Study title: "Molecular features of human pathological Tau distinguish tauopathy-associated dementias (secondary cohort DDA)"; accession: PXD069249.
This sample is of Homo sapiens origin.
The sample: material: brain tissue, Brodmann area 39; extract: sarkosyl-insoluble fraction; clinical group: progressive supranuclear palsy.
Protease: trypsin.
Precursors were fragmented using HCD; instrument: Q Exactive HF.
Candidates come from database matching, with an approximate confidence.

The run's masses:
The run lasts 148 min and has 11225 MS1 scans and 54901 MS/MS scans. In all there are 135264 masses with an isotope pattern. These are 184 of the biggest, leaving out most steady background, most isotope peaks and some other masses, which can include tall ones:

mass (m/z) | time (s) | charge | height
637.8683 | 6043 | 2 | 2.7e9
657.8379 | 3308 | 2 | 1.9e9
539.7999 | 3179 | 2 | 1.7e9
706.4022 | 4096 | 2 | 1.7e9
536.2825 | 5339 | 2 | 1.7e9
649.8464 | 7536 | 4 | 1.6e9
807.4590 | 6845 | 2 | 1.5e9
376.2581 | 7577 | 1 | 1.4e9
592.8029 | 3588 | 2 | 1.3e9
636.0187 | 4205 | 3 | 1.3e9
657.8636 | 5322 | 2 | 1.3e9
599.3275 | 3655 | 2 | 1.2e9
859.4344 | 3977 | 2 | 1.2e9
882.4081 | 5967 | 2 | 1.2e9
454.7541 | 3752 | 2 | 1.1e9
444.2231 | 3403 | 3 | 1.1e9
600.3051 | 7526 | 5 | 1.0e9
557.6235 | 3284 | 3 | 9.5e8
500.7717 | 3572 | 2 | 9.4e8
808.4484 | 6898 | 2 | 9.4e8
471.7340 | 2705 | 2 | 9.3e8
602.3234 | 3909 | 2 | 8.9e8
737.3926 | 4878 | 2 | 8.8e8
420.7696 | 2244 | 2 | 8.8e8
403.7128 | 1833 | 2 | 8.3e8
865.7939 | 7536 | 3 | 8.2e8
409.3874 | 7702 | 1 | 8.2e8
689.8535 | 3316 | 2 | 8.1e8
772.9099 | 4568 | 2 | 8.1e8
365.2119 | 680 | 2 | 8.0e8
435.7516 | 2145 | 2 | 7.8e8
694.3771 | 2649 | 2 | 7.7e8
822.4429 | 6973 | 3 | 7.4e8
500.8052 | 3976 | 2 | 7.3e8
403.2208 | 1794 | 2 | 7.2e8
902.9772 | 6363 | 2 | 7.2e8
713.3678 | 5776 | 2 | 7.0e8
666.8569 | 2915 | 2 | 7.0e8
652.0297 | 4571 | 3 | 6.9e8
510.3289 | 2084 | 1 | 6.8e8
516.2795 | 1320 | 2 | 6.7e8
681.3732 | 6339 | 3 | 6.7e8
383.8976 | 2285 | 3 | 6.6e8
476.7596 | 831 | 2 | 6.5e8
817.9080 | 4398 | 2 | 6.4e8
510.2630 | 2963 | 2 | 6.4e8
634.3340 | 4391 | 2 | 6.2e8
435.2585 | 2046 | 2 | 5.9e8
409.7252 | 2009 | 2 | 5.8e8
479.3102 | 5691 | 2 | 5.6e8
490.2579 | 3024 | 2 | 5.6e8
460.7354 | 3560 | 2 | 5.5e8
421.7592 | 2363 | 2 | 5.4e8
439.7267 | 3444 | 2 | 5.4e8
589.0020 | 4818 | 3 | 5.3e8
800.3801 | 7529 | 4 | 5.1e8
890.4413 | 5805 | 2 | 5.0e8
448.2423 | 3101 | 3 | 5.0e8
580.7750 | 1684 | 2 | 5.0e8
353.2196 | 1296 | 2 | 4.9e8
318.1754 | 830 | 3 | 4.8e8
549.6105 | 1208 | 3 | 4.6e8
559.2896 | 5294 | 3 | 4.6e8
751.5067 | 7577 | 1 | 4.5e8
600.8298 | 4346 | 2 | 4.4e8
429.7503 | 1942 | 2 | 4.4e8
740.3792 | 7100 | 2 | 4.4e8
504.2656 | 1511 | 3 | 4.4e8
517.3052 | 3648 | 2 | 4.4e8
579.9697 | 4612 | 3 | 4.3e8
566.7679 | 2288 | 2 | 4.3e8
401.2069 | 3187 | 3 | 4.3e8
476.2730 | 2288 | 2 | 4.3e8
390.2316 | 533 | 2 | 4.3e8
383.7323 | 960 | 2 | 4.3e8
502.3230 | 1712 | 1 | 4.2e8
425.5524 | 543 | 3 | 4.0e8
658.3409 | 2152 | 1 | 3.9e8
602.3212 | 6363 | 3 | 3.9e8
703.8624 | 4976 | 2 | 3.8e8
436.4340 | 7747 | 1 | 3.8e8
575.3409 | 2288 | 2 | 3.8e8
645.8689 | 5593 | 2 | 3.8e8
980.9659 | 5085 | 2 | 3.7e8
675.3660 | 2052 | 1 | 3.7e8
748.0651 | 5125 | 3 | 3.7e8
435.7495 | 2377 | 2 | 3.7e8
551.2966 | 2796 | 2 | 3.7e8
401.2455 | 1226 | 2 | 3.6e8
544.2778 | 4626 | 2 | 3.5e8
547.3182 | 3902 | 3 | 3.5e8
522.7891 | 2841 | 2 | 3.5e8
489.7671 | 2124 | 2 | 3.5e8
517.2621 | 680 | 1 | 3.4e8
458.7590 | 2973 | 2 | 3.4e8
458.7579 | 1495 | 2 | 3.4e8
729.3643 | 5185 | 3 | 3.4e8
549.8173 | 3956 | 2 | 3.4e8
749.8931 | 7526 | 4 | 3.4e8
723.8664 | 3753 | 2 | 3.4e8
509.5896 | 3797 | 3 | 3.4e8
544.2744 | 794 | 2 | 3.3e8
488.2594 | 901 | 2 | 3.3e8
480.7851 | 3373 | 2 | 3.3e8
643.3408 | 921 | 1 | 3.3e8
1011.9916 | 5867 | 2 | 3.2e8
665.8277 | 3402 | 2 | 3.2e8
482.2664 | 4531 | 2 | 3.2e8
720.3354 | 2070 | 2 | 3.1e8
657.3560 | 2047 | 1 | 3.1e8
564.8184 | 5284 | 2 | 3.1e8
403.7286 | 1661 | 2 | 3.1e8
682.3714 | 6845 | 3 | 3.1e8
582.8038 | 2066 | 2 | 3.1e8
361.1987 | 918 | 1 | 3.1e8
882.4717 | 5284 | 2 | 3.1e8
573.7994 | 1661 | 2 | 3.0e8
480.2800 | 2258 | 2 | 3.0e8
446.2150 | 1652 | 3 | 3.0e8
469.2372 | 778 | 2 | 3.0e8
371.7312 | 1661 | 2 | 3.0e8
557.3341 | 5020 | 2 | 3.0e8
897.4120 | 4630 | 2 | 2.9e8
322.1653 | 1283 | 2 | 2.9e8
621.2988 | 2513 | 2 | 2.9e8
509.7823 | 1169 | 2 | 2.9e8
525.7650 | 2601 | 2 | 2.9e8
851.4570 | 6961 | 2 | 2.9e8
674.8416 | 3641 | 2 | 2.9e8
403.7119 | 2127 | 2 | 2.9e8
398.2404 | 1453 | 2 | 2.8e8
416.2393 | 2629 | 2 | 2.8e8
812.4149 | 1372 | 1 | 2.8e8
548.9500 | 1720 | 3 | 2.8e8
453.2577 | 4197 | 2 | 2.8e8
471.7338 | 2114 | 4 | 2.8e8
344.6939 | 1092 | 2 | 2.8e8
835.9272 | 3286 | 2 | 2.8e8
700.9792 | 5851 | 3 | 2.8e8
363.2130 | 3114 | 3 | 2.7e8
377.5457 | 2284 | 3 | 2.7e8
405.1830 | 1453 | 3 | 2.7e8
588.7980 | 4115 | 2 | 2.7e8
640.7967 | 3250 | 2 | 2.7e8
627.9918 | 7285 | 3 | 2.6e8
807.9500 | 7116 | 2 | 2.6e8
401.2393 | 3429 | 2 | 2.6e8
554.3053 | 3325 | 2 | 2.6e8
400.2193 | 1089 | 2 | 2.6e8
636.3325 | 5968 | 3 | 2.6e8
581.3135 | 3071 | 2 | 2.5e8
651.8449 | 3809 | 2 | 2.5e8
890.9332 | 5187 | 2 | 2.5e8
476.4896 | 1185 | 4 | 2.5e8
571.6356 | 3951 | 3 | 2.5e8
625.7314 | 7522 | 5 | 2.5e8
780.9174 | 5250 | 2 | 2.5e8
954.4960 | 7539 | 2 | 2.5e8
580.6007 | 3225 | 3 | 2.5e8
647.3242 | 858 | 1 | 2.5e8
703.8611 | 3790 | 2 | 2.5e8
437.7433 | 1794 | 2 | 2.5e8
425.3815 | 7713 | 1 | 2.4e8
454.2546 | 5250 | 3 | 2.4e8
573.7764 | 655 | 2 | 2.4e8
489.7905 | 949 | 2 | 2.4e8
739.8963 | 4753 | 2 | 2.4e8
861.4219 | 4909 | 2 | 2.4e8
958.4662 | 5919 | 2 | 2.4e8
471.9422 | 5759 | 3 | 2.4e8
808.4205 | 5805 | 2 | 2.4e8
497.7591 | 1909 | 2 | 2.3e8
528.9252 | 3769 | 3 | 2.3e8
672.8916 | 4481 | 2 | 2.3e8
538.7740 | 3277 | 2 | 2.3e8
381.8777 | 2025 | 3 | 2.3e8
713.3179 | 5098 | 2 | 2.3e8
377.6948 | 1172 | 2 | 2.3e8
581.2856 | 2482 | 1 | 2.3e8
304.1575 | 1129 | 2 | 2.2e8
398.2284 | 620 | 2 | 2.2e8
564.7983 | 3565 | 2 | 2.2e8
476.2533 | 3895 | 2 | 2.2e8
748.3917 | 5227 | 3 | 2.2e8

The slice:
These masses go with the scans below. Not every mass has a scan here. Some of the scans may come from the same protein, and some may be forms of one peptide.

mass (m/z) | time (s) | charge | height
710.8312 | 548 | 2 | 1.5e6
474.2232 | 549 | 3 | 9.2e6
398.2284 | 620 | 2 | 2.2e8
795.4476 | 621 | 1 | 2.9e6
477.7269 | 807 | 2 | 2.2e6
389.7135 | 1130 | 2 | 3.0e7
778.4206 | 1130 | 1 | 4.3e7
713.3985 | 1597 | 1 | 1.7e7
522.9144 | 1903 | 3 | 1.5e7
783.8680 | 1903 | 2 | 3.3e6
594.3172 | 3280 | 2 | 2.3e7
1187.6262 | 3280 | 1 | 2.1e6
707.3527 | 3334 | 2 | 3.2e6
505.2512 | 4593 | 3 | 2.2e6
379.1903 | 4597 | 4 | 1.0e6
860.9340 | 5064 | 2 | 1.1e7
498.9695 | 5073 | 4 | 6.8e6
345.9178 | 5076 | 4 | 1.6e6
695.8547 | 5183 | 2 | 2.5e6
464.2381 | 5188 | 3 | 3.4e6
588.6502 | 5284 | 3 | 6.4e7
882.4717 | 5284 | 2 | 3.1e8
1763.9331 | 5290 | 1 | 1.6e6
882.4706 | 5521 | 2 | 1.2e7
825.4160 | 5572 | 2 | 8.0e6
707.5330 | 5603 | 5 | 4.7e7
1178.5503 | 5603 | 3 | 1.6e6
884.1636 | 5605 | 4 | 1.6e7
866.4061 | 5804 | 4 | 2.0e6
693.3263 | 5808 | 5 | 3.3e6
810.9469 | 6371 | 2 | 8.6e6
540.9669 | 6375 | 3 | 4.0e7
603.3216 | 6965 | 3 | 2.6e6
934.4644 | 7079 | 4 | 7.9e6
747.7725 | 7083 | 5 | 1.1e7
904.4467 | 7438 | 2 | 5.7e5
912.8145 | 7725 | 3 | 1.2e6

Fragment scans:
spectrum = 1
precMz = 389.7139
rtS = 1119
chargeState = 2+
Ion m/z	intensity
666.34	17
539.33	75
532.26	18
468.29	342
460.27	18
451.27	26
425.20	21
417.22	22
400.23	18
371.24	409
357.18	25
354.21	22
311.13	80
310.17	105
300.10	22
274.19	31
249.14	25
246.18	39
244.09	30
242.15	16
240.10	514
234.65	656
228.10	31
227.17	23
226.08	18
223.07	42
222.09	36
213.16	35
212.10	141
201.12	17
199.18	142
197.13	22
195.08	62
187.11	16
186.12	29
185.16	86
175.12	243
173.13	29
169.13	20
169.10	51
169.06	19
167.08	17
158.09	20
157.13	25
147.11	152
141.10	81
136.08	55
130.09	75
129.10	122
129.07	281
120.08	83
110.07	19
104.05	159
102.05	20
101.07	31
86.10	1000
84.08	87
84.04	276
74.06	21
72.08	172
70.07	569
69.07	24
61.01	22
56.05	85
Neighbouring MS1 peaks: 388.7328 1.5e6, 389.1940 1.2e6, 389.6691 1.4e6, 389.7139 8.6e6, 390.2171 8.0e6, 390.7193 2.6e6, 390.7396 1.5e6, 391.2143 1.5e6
Fragment matches:
* 175.12 = y1
* 274.19 = y2
* 371.24 = y3
* 468.29 = y4
* 234.65 = y4^2+
* 539.33 = y5
* 240.10 = b2
* 311.13 = b3
* 158.09 = y1-NH3
* 354.21 = y3-NH3
* 451.27 = y4-NH3
* 222.09 = b2-H2O
* 223.07 = b2-NH3
* 84.04 = a1
* 212.10 = a2
* 141.10 = AP-CO internal
* 169.10 = AP internal
* 169.13 = PV-CO internal
* 197.13 = PV internal
* 70.07 = immonium P
* 72.08 = immonium V
* 101.07 = immonium Q
Rank 1: [Gln->pyro-Glu]-QQAPPVR
How sure: confident, 99%
Protein: Dihydropyrimidinase-related protein 2 (DPYSL2, Q16555)

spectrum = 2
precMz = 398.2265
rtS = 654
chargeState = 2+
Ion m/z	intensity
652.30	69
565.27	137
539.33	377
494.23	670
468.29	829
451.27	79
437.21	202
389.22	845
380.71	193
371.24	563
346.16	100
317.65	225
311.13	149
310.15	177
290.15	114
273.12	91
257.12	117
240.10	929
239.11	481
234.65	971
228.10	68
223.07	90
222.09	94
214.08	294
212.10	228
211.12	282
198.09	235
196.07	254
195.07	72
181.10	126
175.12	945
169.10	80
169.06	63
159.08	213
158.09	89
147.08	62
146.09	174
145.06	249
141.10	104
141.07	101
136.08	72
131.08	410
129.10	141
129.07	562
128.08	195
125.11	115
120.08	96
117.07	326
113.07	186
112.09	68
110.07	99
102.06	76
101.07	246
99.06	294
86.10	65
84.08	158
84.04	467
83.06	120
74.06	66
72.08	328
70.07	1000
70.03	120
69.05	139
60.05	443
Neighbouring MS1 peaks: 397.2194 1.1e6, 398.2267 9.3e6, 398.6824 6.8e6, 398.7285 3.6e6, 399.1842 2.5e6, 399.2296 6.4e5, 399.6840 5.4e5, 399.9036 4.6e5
Compared with scan 1, the neutral mass is about 17.03 Da heavier. Recurring here: scan 1's y1, y3, y4, y4^2+ and y5. Shifted by that mass: that scan's b2 to 257.12.
Fragment matches:
* 175.12 = y1
* 371.24 = y3
* 468.29 = y4
* 234.65 = y4^2+
* 539.33 = y5
* 257.12 = b2
* 158.09 = y1-NH3
* 451.27 = y4-NH3
* 239.11 = b2-H2O
* 240.10 = b2-NH3
* 310.15 = b3-H2O
* 311.13 = b3-NH3
* 101.07 = a1
* 389.22 = parent-H2O^2+
* 141.10 = AP-CO internal
* 169.10 = AP internal
* 70.07 = immonium P
* 72.08 = immonium V
* 84.04 = immonium Q-NH3
* 112.09 = immonium R-NH3
Rank 1: QQAPPVR
How sure: confident, 99%
Protein: Dihydropyrimidinase-related protein 2 (DPYSL2, Q16555)

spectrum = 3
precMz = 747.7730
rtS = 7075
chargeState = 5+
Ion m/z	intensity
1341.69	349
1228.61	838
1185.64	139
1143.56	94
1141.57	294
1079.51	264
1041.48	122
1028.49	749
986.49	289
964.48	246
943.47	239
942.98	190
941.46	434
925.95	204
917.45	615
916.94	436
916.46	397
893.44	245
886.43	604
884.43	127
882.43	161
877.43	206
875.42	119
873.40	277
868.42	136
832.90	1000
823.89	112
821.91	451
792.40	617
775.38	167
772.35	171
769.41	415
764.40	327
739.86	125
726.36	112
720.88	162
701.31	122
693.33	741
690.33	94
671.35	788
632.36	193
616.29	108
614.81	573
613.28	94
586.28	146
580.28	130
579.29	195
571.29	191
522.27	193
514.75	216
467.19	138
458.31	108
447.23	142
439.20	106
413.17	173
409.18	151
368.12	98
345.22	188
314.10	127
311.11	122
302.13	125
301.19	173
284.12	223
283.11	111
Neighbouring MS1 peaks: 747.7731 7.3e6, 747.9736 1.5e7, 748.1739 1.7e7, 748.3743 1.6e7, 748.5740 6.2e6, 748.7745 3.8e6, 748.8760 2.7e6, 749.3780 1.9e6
Fragment matches:
* 345.22 = y3
* 458.31 = y4
* 632.36 = y5
* 769.41 = y6
* 941.46 = y8
* 1028.49 = y9
* 514.75 = y9^2+
* 1141.57 = y10
* 571.29 = y10^2+
* 1228.61 = y11
* 614.81 = y11^2+
* 1341.69 = y12
* 671.35 = y12^2+
* 720.88 = y13^2+
* 764.40 = y14^2+
* 821.91 = y15^2+
* 886.43 = y16^2+
* 942.98 = y17^2+
* 986.49 = y18^2+
* 409.18 = b4
* 522.27 = b5
* 579.29 = b6
* 693.33 = b7
* 792.40 = b8
* 893.44 = b9
* 447.23 = b9^2+
* 964.48 = b10
* 1079.51 = b11
* 690.33 = b14^2+
* 739.86 = b15^2+
* 775.38 = b16^2+
* 832.90 = b17^2+
* 882.43 = b18^2+
* 925.95 = b19^2+
* 877.43 = y16-H2O^2+
* 823.89 = b17-H2O^2+
* 916.94 = b19-H2O^2+
* 284.12 = DVS-H2O internal
* 302.13 = DVS internal
* 917.45 = b19-H2O^2+ 13C
* 943.47 = y17^2+ 13C
Rank 1: HVGDLGNVTADKDGVADVSIEDSVISLSGDHC[Propionamide]IIGR
How sure: probable, 90%
Protein: Superoxide dismutase [Cu-Zn] (SOD1, P00441)

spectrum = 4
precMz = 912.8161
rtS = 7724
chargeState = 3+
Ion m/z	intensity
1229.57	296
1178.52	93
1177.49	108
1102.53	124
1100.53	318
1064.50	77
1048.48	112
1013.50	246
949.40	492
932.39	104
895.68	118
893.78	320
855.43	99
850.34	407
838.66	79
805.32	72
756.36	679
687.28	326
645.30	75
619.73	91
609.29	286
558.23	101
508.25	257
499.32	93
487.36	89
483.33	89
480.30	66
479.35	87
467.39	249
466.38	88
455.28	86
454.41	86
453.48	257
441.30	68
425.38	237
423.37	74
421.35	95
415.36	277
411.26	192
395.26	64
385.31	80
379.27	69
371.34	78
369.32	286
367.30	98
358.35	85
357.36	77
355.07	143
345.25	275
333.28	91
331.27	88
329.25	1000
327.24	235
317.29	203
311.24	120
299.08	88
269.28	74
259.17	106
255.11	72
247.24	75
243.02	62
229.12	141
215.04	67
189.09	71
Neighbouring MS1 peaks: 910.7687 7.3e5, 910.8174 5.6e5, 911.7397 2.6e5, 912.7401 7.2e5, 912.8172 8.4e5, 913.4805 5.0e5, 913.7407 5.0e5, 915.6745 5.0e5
Fragment matches: no assignments
Rank 1: unknown

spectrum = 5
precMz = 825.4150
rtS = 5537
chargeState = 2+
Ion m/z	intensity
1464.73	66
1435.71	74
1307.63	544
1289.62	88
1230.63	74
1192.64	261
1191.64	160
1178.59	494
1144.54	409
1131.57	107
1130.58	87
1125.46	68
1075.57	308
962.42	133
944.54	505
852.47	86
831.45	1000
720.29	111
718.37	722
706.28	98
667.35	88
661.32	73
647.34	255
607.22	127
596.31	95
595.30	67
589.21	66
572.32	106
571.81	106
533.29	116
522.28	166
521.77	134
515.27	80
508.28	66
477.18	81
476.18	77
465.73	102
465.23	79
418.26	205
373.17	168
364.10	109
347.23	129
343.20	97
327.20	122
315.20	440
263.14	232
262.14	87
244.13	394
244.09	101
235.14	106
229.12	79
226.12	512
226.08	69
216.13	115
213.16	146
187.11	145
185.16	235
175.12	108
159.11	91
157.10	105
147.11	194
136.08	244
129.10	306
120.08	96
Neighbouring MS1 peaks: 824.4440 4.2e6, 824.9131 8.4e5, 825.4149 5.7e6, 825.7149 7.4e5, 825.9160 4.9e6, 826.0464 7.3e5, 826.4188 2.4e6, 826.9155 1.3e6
Fragment matches:
* 147.11 = y1
* 347.23 = y3
* 418.26 = y4
* 533.29 = y5
* 647.34 = y6
* 718.37 = y7
* 831.45 = y8
* 944.54 = y9
* 1075.57 = y10
* 1178.59 = y11
* 1307.63 = y12
* 187.11 = b2
* 244.13 = b3
* 343.20 = b4
* 706.28 = b7
* 129.10 = y1-H2O
* 1289.62 = y12-H2O
* 226.12 = b3-H2O
* 159.11 = a2
* 216.13 = a3
* 315.20 = a4
* 157.10 = GV internal
* 229.12 = VE internal
* 364.10 = ECM internal
* 373.17 = SGVE internal
* 477.18 = ECMI internal
Rank 1: VSGVECMIIANDATVK
How sure: confident, 99%
Protein: Methylcrotonoyl-CoA carboxylase beta chain, mitochondrial (MCCC2, Q9HCC0)

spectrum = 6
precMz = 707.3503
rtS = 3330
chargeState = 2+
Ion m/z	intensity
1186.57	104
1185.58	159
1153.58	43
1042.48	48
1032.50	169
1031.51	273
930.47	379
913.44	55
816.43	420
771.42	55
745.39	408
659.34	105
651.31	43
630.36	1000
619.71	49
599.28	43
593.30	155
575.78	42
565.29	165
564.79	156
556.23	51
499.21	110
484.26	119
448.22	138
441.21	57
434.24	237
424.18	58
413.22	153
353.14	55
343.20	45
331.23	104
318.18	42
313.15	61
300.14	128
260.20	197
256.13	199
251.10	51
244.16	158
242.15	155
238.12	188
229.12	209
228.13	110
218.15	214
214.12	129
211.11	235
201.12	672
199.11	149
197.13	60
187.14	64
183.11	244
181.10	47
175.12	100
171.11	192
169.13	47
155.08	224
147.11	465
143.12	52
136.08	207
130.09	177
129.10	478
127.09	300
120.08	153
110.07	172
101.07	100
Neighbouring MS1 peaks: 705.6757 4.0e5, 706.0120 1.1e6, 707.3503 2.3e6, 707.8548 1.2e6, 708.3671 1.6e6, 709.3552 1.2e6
Fragment matches:
* 147.11 = y1
* 218.15 = y2
* 331.23 = y3
* 434.24 = y4
* 630.36 = y6
* 745.39 = y7
* 816.43 = y8
* 930.47 = y9
* 1031.51 = y10
* 564.79 = y11^2+
* 1185.58 = y12
* 593.30 = y12^2+
* 229.12 = b2
* 129.10 = y1-H2O
* 130.09 = y1-NH3
* 913.44 = y9-NH3
* 211.11 = b2-H2O
* 651.31 = b7-H2O
* 201.12 = a2
* 127.09 = GP-CO internal
* 155.08 = GP internal
* 169.13 = PV-CO internal
* 171.11 = PT-CO internal
* 181.10 = PT-H2O internal
* 197.13 = PV internal
* 199.11 = PT internal
* 238.12 = GPT-H2O internal
* 256.13 = GPT internal
* 300.14 = PVC internal
* 313.15 = PTN internal
* 413.22 = PVCL internal
* 484.26 = PVCLA internal
* 499.21 = PTNAD internal
* 565.29 = y11^2+ 13C
Rank 1: EVGPTNADPVCLAK
How sure: probable, 90%
Protein: Ceruloplasmin (CP, P00450)

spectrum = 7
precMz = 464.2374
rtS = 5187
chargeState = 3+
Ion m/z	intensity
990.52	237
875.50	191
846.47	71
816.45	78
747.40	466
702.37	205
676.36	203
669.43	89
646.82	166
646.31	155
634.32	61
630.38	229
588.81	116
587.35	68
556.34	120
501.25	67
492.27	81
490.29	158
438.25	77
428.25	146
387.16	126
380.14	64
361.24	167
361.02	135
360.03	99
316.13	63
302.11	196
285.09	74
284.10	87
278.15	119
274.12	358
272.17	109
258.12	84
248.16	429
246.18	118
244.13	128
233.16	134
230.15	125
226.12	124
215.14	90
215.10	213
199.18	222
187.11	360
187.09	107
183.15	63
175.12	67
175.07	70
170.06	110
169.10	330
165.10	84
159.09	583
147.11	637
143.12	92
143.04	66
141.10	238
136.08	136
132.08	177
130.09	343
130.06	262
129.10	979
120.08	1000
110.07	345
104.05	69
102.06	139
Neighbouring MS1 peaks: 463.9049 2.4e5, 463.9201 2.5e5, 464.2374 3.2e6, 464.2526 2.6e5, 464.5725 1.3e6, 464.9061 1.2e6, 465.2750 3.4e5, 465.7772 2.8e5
Fragment matches:
* 147.11 = y1
* 248.16 = y2
* 361.24 = y3
* 490.29 = y4
* 676.36 = y5
* 747.40 = y6
* 875.50 = y7
* 438.25 = y7^2+
* 990.52 = y8
* 588.81 = y9^2+
* 646.31 = y10^2+
* 215.10 = b2
* 129.10 = y1-H2O
* 130.09 = y1-NH3
* 230.15 = y2-H2O
* 187.11 = a2
* 387.16 = AWE internal
* 501.25 = WDKA internal
* 102.06 = immonium E
* 159.09 = immonium W
* 646.82 = y10^2+ 13C
Rank 1: VDWDKAWEITK
How sure: confident, 99%
Protein: Glycogen phosphorylase, brain form (PYGB, P11216)

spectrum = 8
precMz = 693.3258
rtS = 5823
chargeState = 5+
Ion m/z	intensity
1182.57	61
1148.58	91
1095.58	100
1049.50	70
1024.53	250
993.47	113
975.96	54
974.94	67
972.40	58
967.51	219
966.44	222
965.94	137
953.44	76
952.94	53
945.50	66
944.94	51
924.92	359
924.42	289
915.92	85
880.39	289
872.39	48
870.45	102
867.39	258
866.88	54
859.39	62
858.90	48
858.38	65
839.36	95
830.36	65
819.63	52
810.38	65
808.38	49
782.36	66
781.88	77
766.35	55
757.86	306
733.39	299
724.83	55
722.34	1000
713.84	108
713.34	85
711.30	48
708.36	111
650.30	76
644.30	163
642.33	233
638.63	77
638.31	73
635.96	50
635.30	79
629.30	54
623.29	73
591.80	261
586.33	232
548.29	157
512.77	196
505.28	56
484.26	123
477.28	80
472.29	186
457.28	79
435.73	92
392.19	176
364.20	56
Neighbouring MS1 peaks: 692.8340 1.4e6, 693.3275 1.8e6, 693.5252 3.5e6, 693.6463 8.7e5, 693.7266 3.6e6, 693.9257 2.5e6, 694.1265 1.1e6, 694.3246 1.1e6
Fragment matches:
* 472.29 = y4
* 586.33 = y5
* 733.39 = y6
* 870.45 = y7
* 435.73 = y7^2+
* 967.51 = y8
* 484.26 = y8^2+
* 1024.53 = y9
* 512.77 = y9^2+
* 1095.58 = y10
* 548.29 = y10^2+
* 591.80 = y11^2+
* 642.33 = y12^2+
* 722.34 = y14^2+
* 757.86 = y15^2+
* 808.38 = y16^2+
* 708.36 = b7
* 1049.50 = b10
* 1148.58 = b11
* 867.39 = b16^2+
* 924.42 = b17^2+
* 974.94 = b18^2+
* 650.30 = b18^3+
* 713.34 = y14-H2O^2+
* 915.92 = b17-NH3^2+
* 965.94 = b18-H2O^2+
* 966.44 = b18-NH3^2+
* 713.84 = y14-H2O^2+ 13C
* 924.92 = b17^2+ 13C
Rank 1: GLTEGLHGFHVHEFGDNTAGCTSAGPHFNPLSR
How sure: confident, 99%
Protein: Superoxide dismutase [Cu-Zn] (SOD1, P00441)

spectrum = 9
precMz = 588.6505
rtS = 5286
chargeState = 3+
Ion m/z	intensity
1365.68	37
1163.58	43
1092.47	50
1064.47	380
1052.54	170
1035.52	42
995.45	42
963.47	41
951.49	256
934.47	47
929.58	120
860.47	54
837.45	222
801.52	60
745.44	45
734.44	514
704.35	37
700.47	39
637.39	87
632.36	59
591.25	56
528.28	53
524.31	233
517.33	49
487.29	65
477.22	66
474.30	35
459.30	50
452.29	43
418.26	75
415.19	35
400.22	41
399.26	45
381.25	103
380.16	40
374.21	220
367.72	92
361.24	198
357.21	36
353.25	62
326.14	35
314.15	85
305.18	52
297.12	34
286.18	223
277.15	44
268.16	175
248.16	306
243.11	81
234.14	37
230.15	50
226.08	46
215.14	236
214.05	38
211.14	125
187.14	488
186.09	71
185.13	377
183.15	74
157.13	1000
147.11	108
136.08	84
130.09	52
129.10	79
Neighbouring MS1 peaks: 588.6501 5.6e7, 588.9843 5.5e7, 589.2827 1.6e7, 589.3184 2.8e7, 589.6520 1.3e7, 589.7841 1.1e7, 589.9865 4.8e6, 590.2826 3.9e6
Fragment matches:
* 147.11 = y1
* 248.16 = y2
* 361.24 = y3
* 524.31 = y4
* 637.39 = y5
* 734.44 = y6
* 367.72 = y6^2+
* 837.45 = y7
* 951.49 = y8
* 1052.54 = y9
* 1365.68 = y12
* 185.13 = b2
* 286.18 = b3
* 399.26 = b4
* 129.10 = y1-H2O
* 130.09 = y1-NH3
* 230.15 = y2-H2O
* 934.47 = y8-NH3
* 1035.52 = y9-NH3
* 1163.58 = y10-NH3
* 268.16 = b3-H2O
* 381.25 = b4-H2O
* 452.29 = b5-H2O
* 157.13 = a2
* 183.15 = PL-CO internal
* 186.09 = AN internal
* 187.14 = IT-CO internal
* 211.14 = PL internal
* 215.14 = IT internal
* 243.11 = NQ internal
* 277.15 = LY internal
* 314.15 = ANQ internal
* 374.21 = PLY internal
* 400.22 = TIAN internal
* 415.19 = ANQT internal
* 477.22 = CPLY internal
* 487.29 = PLYI internal
* 136.08 = immonium Y
Rank 1: AITIANQTNCPLYITK
How sure: confident, 99%
Protein: Dihydropyrimidinase-related protein 2 (DPYSL2, Q16555)

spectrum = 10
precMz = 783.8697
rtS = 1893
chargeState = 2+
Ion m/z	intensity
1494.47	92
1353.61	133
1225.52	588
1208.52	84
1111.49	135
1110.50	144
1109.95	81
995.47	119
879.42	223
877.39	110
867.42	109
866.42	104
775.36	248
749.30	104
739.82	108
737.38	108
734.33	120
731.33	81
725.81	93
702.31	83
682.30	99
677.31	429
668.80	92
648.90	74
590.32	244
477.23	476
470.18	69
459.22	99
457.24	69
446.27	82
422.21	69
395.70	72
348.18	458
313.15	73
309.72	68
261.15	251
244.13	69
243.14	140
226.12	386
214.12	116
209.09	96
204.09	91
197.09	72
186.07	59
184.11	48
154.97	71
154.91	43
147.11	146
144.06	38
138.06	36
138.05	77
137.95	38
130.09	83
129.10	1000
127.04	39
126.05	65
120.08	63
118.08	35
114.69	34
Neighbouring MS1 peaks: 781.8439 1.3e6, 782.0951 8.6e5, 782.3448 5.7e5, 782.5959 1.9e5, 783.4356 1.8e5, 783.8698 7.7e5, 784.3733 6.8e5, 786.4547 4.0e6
Fragment matches:
* 147.11 = y1
* 261.15 = y2
* 348.18 = y3
* 477.23 = y4
* 590.32 = y5
* 737.38 = y6
* 866.42 = y7
* 995.47 = y8
* 1110.50 = y9
* 1225.52 = y10
* 1353.61 = y11
* 677.31 = y11^2+
* 734.33 = y12^2+
* 214.12 = b2
* 457.24 = b4
* 129.10 = y1-H2O
* 130.09 = y1-NH3
* 243.14 = y2-H2O
* 244.13 = y2-NH3
* 459.22 = y4-H2O
* 668.80 = y11-NH3^2+
* 725.81 = y12-NH3^2+
* 197.09 = b2-NH3
* 702.31 = b12-NH3^2+
* 775.36 = parent-NH3^2+
* 120.08 = immonium F
* 867.42 = y7 13C
Rank 1: VNKDDEEFIESNK
How sure: confident, 99%
Protein: Ceruloplasmin (CP, P00450)

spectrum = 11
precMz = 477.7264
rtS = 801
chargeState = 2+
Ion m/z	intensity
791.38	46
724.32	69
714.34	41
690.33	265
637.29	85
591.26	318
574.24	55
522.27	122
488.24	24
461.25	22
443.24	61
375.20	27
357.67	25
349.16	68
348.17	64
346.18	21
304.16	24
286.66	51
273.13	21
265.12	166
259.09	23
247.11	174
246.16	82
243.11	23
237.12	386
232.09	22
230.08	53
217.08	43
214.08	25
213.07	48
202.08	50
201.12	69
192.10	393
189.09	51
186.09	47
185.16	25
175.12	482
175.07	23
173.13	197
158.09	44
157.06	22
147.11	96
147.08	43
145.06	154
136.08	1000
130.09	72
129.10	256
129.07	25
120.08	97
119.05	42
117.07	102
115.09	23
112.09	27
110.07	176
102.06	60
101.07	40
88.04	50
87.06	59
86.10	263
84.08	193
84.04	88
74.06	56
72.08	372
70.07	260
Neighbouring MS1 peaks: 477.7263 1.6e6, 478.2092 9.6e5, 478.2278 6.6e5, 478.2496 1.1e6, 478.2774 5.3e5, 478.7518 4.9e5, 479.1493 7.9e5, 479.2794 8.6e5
Fragment matches:
* 175.12 = y1
* 349.16 = y2
* 591.26 = y4
* 690.33 = y5
* 791.38 = y6
* 265.12 = b2
* 158.09 = y1-NH3
* 574.24 = y4-NH3
* 247.11 = b2-H2O
* 346.18 = b3-H2O
* 237.12 = a2
* 173.13 = TV-CO internal
* 201.12 = TV internal
* 243.11 = NQ internal
* 72.08 = immonium V
* 74.06 = immonium T
* 84.04 = immonium Q-NH3
* 87.06 = immonium N
* 101.07 = immonium Q
* 112.09 = immonium R-NH3
* 136.08 = immonium Y
Rank 1: YTVNQC[Propionamide]R
How sure: likely, 75%
Protein: Ceruloplasmin (CP, P00450), if the peptide is right

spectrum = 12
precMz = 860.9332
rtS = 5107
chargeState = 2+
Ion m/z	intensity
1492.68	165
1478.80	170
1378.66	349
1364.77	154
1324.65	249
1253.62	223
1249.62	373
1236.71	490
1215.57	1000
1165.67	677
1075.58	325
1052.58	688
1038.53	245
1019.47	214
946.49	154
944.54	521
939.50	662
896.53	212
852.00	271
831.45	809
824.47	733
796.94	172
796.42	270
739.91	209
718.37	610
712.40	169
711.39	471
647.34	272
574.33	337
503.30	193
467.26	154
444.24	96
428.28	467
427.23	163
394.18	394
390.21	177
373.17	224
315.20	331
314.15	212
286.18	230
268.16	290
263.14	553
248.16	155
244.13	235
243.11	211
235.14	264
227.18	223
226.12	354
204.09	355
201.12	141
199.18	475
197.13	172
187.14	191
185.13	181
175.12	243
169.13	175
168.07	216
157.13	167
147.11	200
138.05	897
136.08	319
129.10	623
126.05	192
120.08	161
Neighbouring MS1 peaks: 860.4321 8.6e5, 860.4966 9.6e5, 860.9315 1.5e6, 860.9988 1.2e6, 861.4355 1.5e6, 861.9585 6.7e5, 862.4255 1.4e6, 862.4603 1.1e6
Relative to scan 5, this peptide measures about 71.04 Da heavier. Recurring here: scan 5's b3, y1, y6, y7, y8, y9 and y10. Moved by the same mass: scan 5's y11 to 1249.62, y12 to 1378.66.
Fragment matches:
* 147.11 = y1
* 647.34 = y6
* 718.37 = y7
* 831.45 = y8
* 944.54 = y9
* 1075.58 = y10
* 1249.62 = y11
* 1378.66 = y12
* 244.13 = b3
* 129.10 = y1-H2O
* 226.12 = b3-H2O
Rank 1: VSGVEC[Propionamide]MIIANDATVK
How sure: probable, 90%
Protein: Methylcrotonoyl-CoA carboxylase beta chain, mitochondrial (MCCC2, Q9HCC0)

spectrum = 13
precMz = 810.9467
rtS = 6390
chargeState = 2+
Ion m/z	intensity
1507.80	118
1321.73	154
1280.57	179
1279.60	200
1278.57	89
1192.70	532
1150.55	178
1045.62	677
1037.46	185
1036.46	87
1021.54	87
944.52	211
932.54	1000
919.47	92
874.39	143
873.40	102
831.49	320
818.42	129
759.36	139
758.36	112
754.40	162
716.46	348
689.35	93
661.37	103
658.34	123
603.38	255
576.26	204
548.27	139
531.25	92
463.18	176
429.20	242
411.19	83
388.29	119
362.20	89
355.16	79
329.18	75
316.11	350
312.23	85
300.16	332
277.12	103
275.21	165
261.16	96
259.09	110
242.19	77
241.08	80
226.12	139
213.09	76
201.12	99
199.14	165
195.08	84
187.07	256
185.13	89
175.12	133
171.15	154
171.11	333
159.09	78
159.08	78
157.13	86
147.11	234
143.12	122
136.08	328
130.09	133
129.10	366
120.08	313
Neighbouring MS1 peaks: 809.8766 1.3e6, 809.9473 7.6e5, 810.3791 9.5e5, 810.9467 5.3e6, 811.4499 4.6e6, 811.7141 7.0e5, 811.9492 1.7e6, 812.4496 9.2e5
Fragment matches:
* 147.11 = y1
* 275.21 = y2
* 388.29 = y3
* 603.38 = y5
* 716.46 = y6
* 831.49 = y7
* 932.54 = y8
* 1045.62 = y9
* 1192.70 = y10
* 1321.73 = y11
* 661.37 = y11^2+
* 1507.80 = y13
* 754.40 = y13^2+
* 171.11 = b2
* 300.16 = b3
* 429.20 = b4
* 576.26 = b5
* 689.35 = b6
* 129.10 = y1-H2O
* 130.09 = y1-NH3
* 411.19 = b4-H2O
* 143.12 = a2
* 548.27 = a5
* 159.08 = GE-CO internal
* 187.07 = GE internal
* 201.12 = LS internal
* 241.08 = EE-H2O internal
* 242.19 = LK internal
* 259.09 = EE internal
* 261.16 = FL internal
* 277.12 = EF internal
* 316.11 = GEE internal
* 329.18 = LSQ internal
* 362.20 = FLT internal
* 463.18 = GEEF internal
* 120.08 = immonium F
Rank 1: IGEEFLTDLSQLKK
How sure: confident, 99%
Protein: Glycogen phosphorylase, brain form (PYGB, P11216)

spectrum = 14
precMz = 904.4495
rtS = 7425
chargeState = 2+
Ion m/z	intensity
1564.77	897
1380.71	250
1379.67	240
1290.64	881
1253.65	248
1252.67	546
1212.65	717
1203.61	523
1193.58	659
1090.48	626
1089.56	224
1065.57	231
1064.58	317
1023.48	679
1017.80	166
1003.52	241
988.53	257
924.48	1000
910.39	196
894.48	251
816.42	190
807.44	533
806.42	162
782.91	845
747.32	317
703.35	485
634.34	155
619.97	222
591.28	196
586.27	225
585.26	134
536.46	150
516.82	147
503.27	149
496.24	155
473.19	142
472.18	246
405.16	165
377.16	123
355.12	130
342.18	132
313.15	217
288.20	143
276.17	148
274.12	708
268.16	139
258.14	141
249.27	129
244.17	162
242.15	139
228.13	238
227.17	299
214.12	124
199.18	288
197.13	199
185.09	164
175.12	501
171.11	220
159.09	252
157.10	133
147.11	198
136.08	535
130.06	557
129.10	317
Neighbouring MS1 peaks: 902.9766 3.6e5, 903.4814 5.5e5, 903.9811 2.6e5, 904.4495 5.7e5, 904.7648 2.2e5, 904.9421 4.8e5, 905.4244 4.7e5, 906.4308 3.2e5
Fragment matches:
* 175.12 = y1
* 503.27 = y4
* 703.35 = y6
* 1089.56 = y10
* 1203.61 = y11
* 1290.64 = y12
* 171.11 = b2
* 274.12 = b3
* 405.16 = b4
* 159.09 = immonium W
Rank 1: AVCMLSNTTAIAEAWAR
How sure: probable, 90%
Protein: Tubulin alpha-1A chain (TUBA1A, Q71U36) (or a close relative)

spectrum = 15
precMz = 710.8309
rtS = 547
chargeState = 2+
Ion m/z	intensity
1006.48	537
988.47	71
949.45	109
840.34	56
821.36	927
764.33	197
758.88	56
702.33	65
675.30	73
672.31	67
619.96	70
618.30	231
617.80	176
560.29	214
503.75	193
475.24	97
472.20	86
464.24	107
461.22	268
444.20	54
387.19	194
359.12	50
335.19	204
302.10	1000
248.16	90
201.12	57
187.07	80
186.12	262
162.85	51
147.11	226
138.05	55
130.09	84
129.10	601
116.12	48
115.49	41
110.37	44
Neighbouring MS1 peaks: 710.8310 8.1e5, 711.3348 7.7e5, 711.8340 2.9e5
Fragment matches:
* 147.11 = y1
* 248.16 = y2
* 335.19 = y3
* 464.24 = y4
* 764.33 = y7
* 821.36 = y8
* 949.45 = y9
* 475.24 = y9^2+
* 1006.48 = y10
* 503.75 = y10^2+
* 560.29 = y11^2+
* 617.80 = y12^2+
* 675.30 = y13^2+
* 187.07 = b2
* 302.10 = b3
* 472.20 = b5
* 129.10 = y1-H2O
* 130.09 = y1-NH3
* 988.47 = y10-H2O
* 702.33 = parent-NH3^2+
* 186.12 = GK internal
* 618.30 = y12^2+ 13C
Rank 1: ADDLGKGGNEESTK
How sure: confident, 99%
Protein: Superoxide dismutase [Cu-Zn] (SOD1, P00441)

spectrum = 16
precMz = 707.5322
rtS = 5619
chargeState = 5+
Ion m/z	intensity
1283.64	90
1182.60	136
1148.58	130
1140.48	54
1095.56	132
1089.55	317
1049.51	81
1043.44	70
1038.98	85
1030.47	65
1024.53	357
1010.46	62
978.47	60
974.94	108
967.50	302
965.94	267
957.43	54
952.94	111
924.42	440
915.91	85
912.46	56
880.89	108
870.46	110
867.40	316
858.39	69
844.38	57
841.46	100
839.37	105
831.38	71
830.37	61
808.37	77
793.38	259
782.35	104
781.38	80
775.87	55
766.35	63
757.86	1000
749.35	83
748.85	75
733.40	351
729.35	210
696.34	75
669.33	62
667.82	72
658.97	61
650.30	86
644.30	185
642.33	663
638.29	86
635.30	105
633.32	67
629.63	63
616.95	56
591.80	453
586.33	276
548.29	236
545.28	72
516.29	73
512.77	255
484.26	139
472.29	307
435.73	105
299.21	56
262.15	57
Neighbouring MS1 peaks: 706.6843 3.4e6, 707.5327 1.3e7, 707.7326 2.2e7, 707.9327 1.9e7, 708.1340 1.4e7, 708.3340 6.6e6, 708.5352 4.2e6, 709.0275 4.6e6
Against scan 8, this peptide measures about 71.03 Da heavier. Recurring here: that scan's y8, y8^2+, y9, y9^2+, y10, y10^2+, y11^2+ and y12^2+. Shifted by that mass, divided by the ion's charge: that scan's y14^2+ to 757.86, y15^2+ to 793.38.
Fragment matches:
* 262.15 = y2
* 472.29 = y4
* 586.33 = y5
* 733.40 = y6
* 870.46 = y7
* 435.73 = y7^2+
* 967.50 = y8
* 484.26 = y8^2+
* 1024.53 = y9
* 512.77 = y9^2+
* 1095.56 = y10
* 548.29 = y10^2+
* 1182.60 = y11
* 591.80 = y11^2+
* 1283.64 = y12
* 642.33 = y12^2+
* 729.35 = y13^2+
* 757.86 = y14^2+
* 793.38 = y15^2+
* 912.46 = b9
* 1049.51 = b10
* 1148.58 = b11
* 781.38 = b14^2+
* 867.40 = b16^2+
* 924.42 = b17^2+
* 974.94 = b18^2+
* 650.30 = b18^3+
* 1010.46 = b19^2+
* 1038.98 = b20^2+
* 633.32 = y12-H2O^2+
* 748.85 = y14-H2O^2+
* 749.35 = y14-NH3^2+
* 915.91 = b17-NH3^2+
* 965.94 = b18-H2O^2+
* 1030.47 = b20-NH3^2+
Rank 1: GLTEGLHGFHVHEFGDNTAGC[Propionamide]TSAGPHFNPLSR
How sure: probable, 90%
Protein: Superoxide dismutase [Cu-Zn] (SOD1, P00441)

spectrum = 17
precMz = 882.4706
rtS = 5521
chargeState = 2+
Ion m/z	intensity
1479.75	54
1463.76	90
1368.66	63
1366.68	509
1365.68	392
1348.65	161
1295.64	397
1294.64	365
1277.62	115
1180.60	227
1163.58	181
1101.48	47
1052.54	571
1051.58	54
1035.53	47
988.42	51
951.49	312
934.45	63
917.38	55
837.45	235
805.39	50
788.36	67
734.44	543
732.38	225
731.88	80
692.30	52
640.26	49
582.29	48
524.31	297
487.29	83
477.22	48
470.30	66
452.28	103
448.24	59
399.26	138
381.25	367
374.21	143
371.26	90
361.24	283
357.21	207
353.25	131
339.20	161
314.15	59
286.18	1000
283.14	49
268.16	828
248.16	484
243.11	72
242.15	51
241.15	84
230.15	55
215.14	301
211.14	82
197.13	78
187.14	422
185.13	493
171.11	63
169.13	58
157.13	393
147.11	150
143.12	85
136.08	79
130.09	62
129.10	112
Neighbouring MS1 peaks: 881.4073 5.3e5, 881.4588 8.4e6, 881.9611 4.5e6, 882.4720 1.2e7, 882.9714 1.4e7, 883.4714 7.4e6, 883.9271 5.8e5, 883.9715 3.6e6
The same neutral mass as scan 9, in a different charge state, but 4 min later. Recurring here: scan 9's y2, y3, y4, y6, y7, y8, y9 and y12.
Fragment matches:
* 147.11 = y1
* 248.16 = y2
* 361.24 = y3
* 524.31 = y4
* 734.44 = y6
* 837.45 = y7
* 951.49 = y8
* 1052.54 = y9
* 1180.60 = y10
* 1294.64 = y11
* 1365.68 = y12
* 185.13 = b2
* 286.18 = b3
* 399.26 = b4
* 470.30 = b5
* 129.10 = y1-H2O
* 130.09 = y1-NH3
* 230.15 = y2-H2O
* 1163.58 = y10-NH3
* 582.29 = y10-NH3^2+
* 1277.62 = y11-NH3
* 1348.65 = y12-NH3
* 268.16 = b3-H2O
* 381.25 = b4-H2O
* 452.28 = b5-H2O
* 157.13 = a2
* 371.26 = a4
* 187.14 = IT-CO internal
* 197.13 = IT-H2O internal
* 211.14 = PL internal
* 215.14 = IT internal
* 243.11 = NQ internal
* 314.15 = ANQ internal
* 374.21 = PLY internal
* 477.22 = CPLY internal
* 487.29 = PLYI internal
* 136.08 = immonium Y
* 1295.64 = y11 13C
* 1366.68 = y12 13C
Rank 1: AITIANQTNCPLYITK
How sure: confident, 99%
Protein: Dihydropyrimidinase-related protein 2 (DPYSL2, Q16555)

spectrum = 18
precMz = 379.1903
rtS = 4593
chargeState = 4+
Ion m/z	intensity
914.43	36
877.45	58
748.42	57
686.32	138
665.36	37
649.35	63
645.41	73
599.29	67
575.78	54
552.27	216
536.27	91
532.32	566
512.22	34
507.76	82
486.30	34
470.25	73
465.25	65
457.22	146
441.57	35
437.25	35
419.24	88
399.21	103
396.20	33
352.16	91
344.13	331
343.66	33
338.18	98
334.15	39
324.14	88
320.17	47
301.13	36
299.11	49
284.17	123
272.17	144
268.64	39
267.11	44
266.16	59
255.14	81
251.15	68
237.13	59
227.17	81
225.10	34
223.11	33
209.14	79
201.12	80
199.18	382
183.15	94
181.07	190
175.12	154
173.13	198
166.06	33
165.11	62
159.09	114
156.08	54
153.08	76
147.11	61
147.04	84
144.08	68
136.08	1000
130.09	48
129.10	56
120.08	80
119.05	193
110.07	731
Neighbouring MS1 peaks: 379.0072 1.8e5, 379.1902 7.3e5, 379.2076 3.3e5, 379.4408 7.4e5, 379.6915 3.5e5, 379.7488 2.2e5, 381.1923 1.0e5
Fragment matches:
* 147.11 = y1
* 284.17 = y2
* 470.25 = y3
* 599.29 = y4
* 686.32 = y5
* 343.66 = y5^2+
* 914.43 = y7
* 575.78 = y9^2+
* 129.10 = y1-H2O
* 130.09 = y1-NH3
* 266.16 = y2-H2O
* 223.11 = a2
* 320.17 = SLH-H2O internal
* 338.18 = SLH internal
* 352.16 = HVD internal
* 437.25 = SLHV internal
* 465.25 = LHVD internal
* 110.07 = immonium H
* 136.08 = immonium Y
* 159.09 = immonium W
Rank 1: YSLHVDISEWHK
How sure: confident, 98%
Protein: Dihydropyrimidinase-related protein 2 (DPYSL2, Q16555)

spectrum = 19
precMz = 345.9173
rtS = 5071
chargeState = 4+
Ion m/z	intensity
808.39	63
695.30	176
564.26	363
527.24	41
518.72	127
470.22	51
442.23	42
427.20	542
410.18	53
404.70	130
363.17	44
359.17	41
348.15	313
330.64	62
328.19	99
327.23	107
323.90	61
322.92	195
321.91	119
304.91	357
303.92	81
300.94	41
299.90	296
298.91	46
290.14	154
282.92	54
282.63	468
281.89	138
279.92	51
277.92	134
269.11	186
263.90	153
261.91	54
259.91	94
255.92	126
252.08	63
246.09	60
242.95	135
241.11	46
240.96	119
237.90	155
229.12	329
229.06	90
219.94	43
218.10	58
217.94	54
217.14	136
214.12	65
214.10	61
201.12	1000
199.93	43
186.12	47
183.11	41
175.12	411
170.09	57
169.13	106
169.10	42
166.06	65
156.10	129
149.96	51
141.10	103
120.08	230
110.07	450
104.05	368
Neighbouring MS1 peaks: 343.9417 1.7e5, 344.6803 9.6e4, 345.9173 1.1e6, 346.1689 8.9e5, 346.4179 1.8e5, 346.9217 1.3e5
Fragment matches:
* 175.12 = y1
* 290.14 = y2
* 427.20 = y3
* 214.10 = y3^2+
* 564.26 = y4
* 282.63 = y4^2+
* 695.30 = y5
* 348.15 = y5^2+
* 808.39 = y6
* 404.70 = y6^2+
* 470.22 = y7^2+
* 527.24 = y8^2+
* 229.12 = b2
* 328.19 = b3
* 442.23 = b4
* 410.18 = y3-NH3
* 518.72 = y8-NH3^2+
* 201.12 = a2
* 186.12 = VN-CO internal
* 214.12 = VN internal
* 218.10 = NM-CO internal
* 241.11 = MH-CO internal
* 246.09 = NM internal
* 269.11 = MH internal
* 359.17 = NML internal
* 104.05 = immonium M
* 110.07 = immonium H
Rank 1: DIVNMLMHHDR
How sure: confident, 99%
Protein: Glycogen phosphorylase, brain form (PYGB, P11216) (or a close relative)

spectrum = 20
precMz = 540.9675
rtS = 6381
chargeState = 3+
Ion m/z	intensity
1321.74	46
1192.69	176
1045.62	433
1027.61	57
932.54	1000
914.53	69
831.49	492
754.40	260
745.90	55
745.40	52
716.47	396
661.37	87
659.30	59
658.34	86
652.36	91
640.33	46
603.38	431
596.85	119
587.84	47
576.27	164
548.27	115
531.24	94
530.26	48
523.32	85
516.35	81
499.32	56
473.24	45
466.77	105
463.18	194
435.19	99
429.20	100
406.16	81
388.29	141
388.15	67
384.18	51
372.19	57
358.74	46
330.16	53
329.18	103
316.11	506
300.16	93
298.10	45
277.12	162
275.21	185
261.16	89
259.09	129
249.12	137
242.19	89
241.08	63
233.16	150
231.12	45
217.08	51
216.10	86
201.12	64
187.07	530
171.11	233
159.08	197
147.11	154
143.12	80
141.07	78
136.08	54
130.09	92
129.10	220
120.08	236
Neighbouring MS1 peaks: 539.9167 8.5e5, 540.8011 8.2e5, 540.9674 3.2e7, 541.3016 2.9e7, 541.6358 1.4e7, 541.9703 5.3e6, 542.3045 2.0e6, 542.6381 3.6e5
The same neutral mass as scan 13, in a different charge state and at about the same time. Recurring here: scan 13's y6, y7, y8, y9, y10, y11, y11^2+ and y13^2+.
Fragment matches:
* 147.11 = y1
* 275.21 = y2
* 388.29 = y3
* 516.35 = y4
* 603.38 = y5
* 716.47 = y6
* 358.74 = y6^2+
* 831.49 = y7
* 932.54 = y8
* 466.77 = y8^2+
* 1045.62 = y9
* 523.32 = y9^2+
* 1192.69 = y10
* 596.85 = y10^2+
* 1321.74 = y11
* 661.37 = y11^2+
* 754.40 = y13^2+
* 171.11 = b2
* 300.16 = b3
* 429.20 = b4
* 576.27 = b5
* 129.10 = y1-H2O
* 130.09 = y1-NH3
* 499.32 = y4-NH3
* 914.53 = y8-H2O
* 1027.61 = y9-H2O
* 587.84 = y10-H2O^2+
* 652.36 = y11-H2O^2+
* 745.40 = y13-H2O^2+
* 143.12 = a2
* 548.27 = a5
* 159.08 = GE-CO internal
* 187.07 = GE internal
* 201.12 = LS internal
* 216.10 = SQ internal
* 217.08 = TD internal
* 233.16 = FL-CO internal
* 241.08 = EE-H2O internal
* 242.19 = LK internal
* 249.12 = EF-CO internal
* 259.09 = EE internal
* 261.16 = FL internal
* 277.12 = EF internal
* 298.10 = GEE-H2O internal
* 316.11 = GEE internal
* 329.18 = LSQ internal
* 330.16 = LTD internal
* 388.15 = EEF-H2O internal
* 406.16 = EEF internal
* 463.18 = GEEF internal
* 120.08 = immonium F
* 745.90 = y13-H2O^2+ 13C
Rank 1: IGEEFLTDLSQLKK
How sure: confident, 99%
Protein: Glycogen phosphorylase, brain form (PYGB, P11216)

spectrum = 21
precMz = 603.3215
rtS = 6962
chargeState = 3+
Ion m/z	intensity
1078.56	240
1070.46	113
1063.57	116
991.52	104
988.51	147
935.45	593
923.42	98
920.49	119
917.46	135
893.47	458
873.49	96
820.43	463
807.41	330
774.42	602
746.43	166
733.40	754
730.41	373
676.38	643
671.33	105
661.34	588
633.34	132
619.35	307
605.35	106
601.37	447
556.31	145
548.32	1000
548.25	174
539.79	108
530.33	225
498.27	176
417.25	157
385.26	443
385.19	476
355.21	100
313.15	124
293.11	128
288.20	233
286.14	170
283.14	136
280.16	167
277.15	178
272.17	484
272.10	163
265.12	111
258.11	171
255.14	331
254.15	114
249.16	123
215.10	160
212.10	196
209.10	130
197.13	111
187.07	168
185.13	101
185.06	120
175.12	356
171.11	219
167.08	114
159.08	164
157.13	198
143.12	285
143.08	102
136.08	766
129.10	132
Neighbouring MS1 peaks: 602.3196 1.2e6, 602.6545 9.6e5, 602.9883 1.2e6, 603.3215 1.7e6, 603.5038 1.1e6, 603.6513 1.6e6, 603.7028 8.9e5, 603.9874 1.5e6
Fragment matches:
* 175.12 = y1
* 272.17 = y2
* 385.26 = y3
* 548.32 = y4
* 619.35 = y5
* 676.38 = y6
* 733.40 = y7
* 820.43 = y8
* 935.45 = y9
* 385.19 = b3
* 498.27 = b4
* 661.34 = b5
* 774.42 = b6
* 873.49 = b7
* 988.51 = b8
* 255.14 = y2-NH3
* 633.34 = a5
* 746.43 = a6
* 215.10 = VD internal
* 249.16 = IY-CO internal
* 272.10 = PC[Propionamide] internal
* 277.15 = IY internal
* 548.25 = PC[Propionamide]IY internal
* 136.08 = immonium Y
Rank 1: LPC[Propionamide]IYLVDSGGAYLPR
How sure: likely, 70%
Protein: Methylcrotonoyl-CoA carboxylase beta chain, mitochondrial (MCCC2, Q9HCC0), if the peptide is right

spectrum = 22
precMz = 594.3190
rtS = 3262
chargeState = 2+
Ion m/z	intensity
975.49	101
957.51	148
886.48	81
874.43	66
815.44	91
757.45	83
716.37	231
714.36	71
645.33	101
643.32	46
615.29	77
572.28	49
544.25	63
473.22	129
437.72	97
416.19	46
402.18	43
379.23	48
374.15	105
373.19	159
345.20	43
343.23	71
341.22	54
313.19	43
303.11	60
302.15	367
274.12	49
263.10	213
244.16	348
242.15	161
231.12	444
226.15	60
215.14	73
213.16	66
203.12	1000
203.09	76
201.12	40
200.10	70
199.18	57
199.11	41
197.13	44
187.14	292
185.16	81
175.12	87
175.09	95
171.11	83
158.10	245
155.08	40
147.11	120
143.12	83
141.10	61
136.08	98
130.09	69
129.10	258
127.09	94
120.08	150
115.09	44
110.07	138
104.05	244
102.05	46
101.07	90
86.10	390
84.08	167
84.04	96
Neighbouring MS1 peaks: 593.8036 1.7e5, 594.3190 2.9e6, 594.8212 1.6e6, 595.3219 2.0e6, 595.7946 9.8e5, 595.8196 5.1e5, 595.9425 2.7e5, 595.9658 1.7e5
Fragment matches:
* 147.11 = y1
* 244.16 = y2
* 343.23 = y3
* 645.33 = y6
* 716.37 = y7
* 815.44 = y8
* 886.48 = y9
* 957.51 = y10
* 231.12 = b2
* 302.15 = b3
* 373.19 = b4
* 129.10 = y1-H2O
* 130.09 = y1-NH3
* 226.15 = y2-H2O
* 203.12 = a2
* 345.20 = a4
* 143.12 = VA-CO internal
* 171.11 = VA internal
* 197.13 = VP internal
* 200.10 = AQ internal
* 242.15 = VAA internal
* 274.12 = VAC internal
* 303.11 = CAQ internal
* 313.19 = AAVA internal
* 341.22 = VAAV internal
* 374.15 = ACAQ internal
* 402.18 = CAQV internal
* 84.04 = immonium Q-NH3
* 84.08 = immonium K-NH3
* 101.07 = immonium Q
* 104.05 = immonium M
Rank 1: MVAAVACAQVPK
How sure: confident, 99%
Protein: Methylcrotonoyl-CoA carboxylase beta chain, mitochondrial (MCCC2, Q9HCC0)

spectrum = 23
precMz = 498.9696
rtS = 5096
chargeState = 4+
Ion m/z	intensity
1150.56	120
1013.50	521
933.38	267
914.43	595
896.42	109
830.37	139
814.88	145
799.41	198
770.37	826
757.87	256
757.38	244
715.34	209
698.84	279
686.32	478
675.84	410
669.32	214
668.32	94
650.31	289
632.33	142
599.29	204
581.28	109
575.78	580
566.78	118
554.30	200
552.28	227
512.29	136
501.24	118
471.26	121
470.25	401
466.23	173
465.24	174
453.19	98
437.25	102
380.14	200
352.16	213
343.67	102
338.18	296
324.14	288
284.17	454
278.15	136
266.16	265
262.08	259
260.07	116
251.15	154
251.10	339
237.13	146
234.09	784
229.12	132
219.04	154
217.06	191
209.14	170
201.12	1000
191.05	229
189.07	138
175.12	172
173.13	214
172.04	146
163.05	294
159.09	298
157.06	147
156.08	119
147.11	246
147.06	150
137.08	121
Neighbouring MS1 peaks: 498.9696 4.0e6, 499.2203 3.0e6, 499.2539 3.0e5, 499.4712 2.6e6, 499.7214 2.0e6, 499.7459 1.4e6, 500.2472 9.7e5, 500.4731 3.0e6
Compared with scan 18, the neutral mass is about 479.12 Da heavier. The peaks in common include that scan's y1, y2, y3, y4, y5, y5^2+, y7 and y9^2+.
Fragment matches:
* 147.11 = y1
* 284.17 = y2
* 470.25 = y3
* 599.29 = y4
* 686.32 = y5
* 343.67 = y5^2+
* 799.41 = y6
* 914.43 = y7
* 1013.50 = y8
* 1150.56 = y9
* 575.78 = y9^2+
* 632.33 = y10^2+
* 675.84 = y11^2+
* 757.38 = y12^2+
* 814.88 = y13^2+
* 262.08 = b2
* 266.16 = y2-H2O
* 581.28 = y4-H2O
* 668.32 = y5-H2O
* 896.42 = y7-H2O
* 566.78 = y9-H2O^2+
* 234.09 = a2
* 173.13 = SL-CO internal
* 191.05 = CD-CO internal
* 201.12 = SL internal
* 209.14 = HV-CO internal
* 219.04 = CD internal
* 229.12 = DI internal
* 237.13 = HV internal
* 251.10 = YS internal
* 251.15 = LH internal
* 324.14 = WH internal
* 338.18 = SLH internal
* 352.16 = HVD internal
* 437.25 = SLHV internal
* 453.19 = EWH internal
* 465.24 = LHVD internal
* 501.24 = YSLH internal
* 159.09 = immonium W
* 757.87 = y12^2+ 13C
Rank 1: SC[Propionamide]CDYSLHVDISEWHK
How sure: likely, 70%
Protein: Dihydropyrimidinase-related protein 2 (DPYSL2, Q16555), if the peptide is right

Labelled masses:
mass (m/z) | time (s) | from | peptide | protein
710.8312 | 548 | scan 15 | ADDLGKGGNEESTK | SOD1
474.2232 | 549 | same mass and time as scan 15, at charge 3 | ADDLGKGGNEESTK | SOD1
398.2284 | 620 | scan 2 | QQAPPVR | DPYSL2
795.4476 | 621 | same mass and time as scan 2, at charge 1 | QQAPPVR | DPYSL2
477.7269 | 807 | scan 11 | YTVNQC[Propionamide]R (uncertain) | CP, if the peptide is right
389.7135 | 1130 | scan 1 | [Gln->pyro-Glu]-QQAPPVR | DPYSL2
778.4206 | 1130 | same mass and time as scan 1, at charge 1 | [Gln->pyro-Glu]-QQAPPVR | DPYSL2
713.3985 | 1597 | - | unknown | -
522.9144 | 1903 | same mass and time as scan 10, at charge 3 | VNKDDEEFIESNK | CP
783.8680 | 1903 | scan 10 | VNKDDEEFIESNK | CP
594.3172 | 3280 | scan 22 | MVAAVACAQVPK | MCCC2
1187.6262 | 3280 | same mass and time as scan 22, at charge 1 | MVAAVACAQVPK | MCCC2
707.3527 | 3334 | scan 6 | EVGPTNADPVCLAK | CP
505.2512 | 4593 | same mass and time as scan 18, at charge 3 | YSLHVDISEWHK | DPYSL2
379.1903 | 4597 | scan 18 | YSLHVDISEWHK | DPYSL2
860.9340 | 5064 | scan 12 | VSGVEC[Propionamide]MIIANDATVK | MCCC2
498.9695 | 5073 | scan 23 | SC[Propionamide]CDYSLHVDISEWHK (uncertain) | DPYSL2, if the peptide is right
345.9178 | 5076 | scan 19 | DIVNMLMHHDR | PYGB (or a close relative)
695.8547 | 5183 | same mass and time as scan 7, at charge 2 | VDWDKAWEITK | PYGB
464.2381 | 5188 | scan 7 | VDWDKAWEITK | PYGB
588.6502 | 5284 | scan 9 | AITIANQTNCPLYITK | DPYSL2
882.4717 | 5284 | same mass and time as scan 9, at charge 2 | AITIANQTNCPLYITK | DPYSL2
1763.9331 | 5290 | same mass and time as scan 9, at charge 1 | AITIANQTNCPLYITK | DPYSL2
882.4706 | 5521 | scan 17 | AITIANQTNCPLYITK | DPYSL2
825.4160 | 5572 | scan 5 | VSGVECMIIANDATVK | MCCC2
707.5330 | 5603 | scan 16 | GLTEGLHGFHVHEFGDNTAGC[Propionamide]TSAGPHFNPLSR | SOD1
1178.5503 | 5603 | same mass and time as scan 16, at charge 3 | GLTEGLHGFHVHEFGDNTAGC[Propionamide]TSAGPHFNPLSR | SOD1
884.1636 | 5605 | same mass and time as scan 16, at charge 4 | GLTEGLHGFHVHEFGDNTAGC[Propionamide]TSAGPHFNPLSR | SOD1
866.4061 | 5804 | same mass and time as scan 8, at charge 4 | GLTEGLHGFHVHEFGDNTAGCTSAGPHFNPLSR | SOD1
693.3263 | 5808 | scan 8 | GLTEGLHGFHVHEFGDNTAGCTSAGPHFNPLSR | SOD1
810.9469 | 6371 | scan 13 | IGEEFLTDLSQLKK | PYGB
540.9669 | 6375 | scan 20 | IGEEFLTDLSQLKK | PYGB
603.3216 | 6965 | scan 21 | LPC[Propionamide]IYLVDSGGAYLPR (uncertain) | MCCC2, if the peptide is right
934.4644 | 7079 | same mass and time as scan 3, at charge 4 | HVGDLGNVTADKDGVADVSIEDSVISLSGDHC[Propionamide]IIGR | SOD1
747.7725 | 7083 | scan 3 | HVGDLGNVTADKDGVADVSIEDSVISLSGDHC[Propionamide]IIGR | SOD1
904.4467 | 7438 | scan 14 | AVCMLSNTTAIAEAWAR | TUBA1A (or a close relative)
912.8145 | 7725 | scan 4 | unknown | -

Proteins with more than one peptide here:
- Scans 1, 2, 9, 17 and 18: 3 peptides of Dihydropyrimidinase-related protein 2 (DPYSL2, Q16555). These scans cover residues 135-146, 239-254 and 526-532 of its 572 residues. Scan 23 may belong here too.
- Scans 3, 8, 15 and 16: 3 peptides of Superoxide dismutase [Cu-Zn] (SOD1, P00441). These scans cover residues 38-70, 81-116 and 124-137 of its 154 residues.
- Scans 5, 12 and 22: 2 peptides of Methylcrotonoyl-CoA carboxylase beta chain, mitochondrial (MCCC2, Q9HCC0). These scans cover residues 126-141 and 425-436 of its 563 residues. Scan 21 may belong here too.
- Scans 6 and 10: 2 peptides of Ceruloplasmin (CP, P00450). These scans cover residues 524-537 and 945-957 of its 1065 residues. Scan 11 may belong here too.
- Scans 7, 13, 19 and 20: 3 peptides of Glycogen phosphorylase, brain form (PYGB, P11216). These scans cover residues 360-370, 508-521 and 761-771 of its 843 residues. 1 of the peptides could also come from a close relative.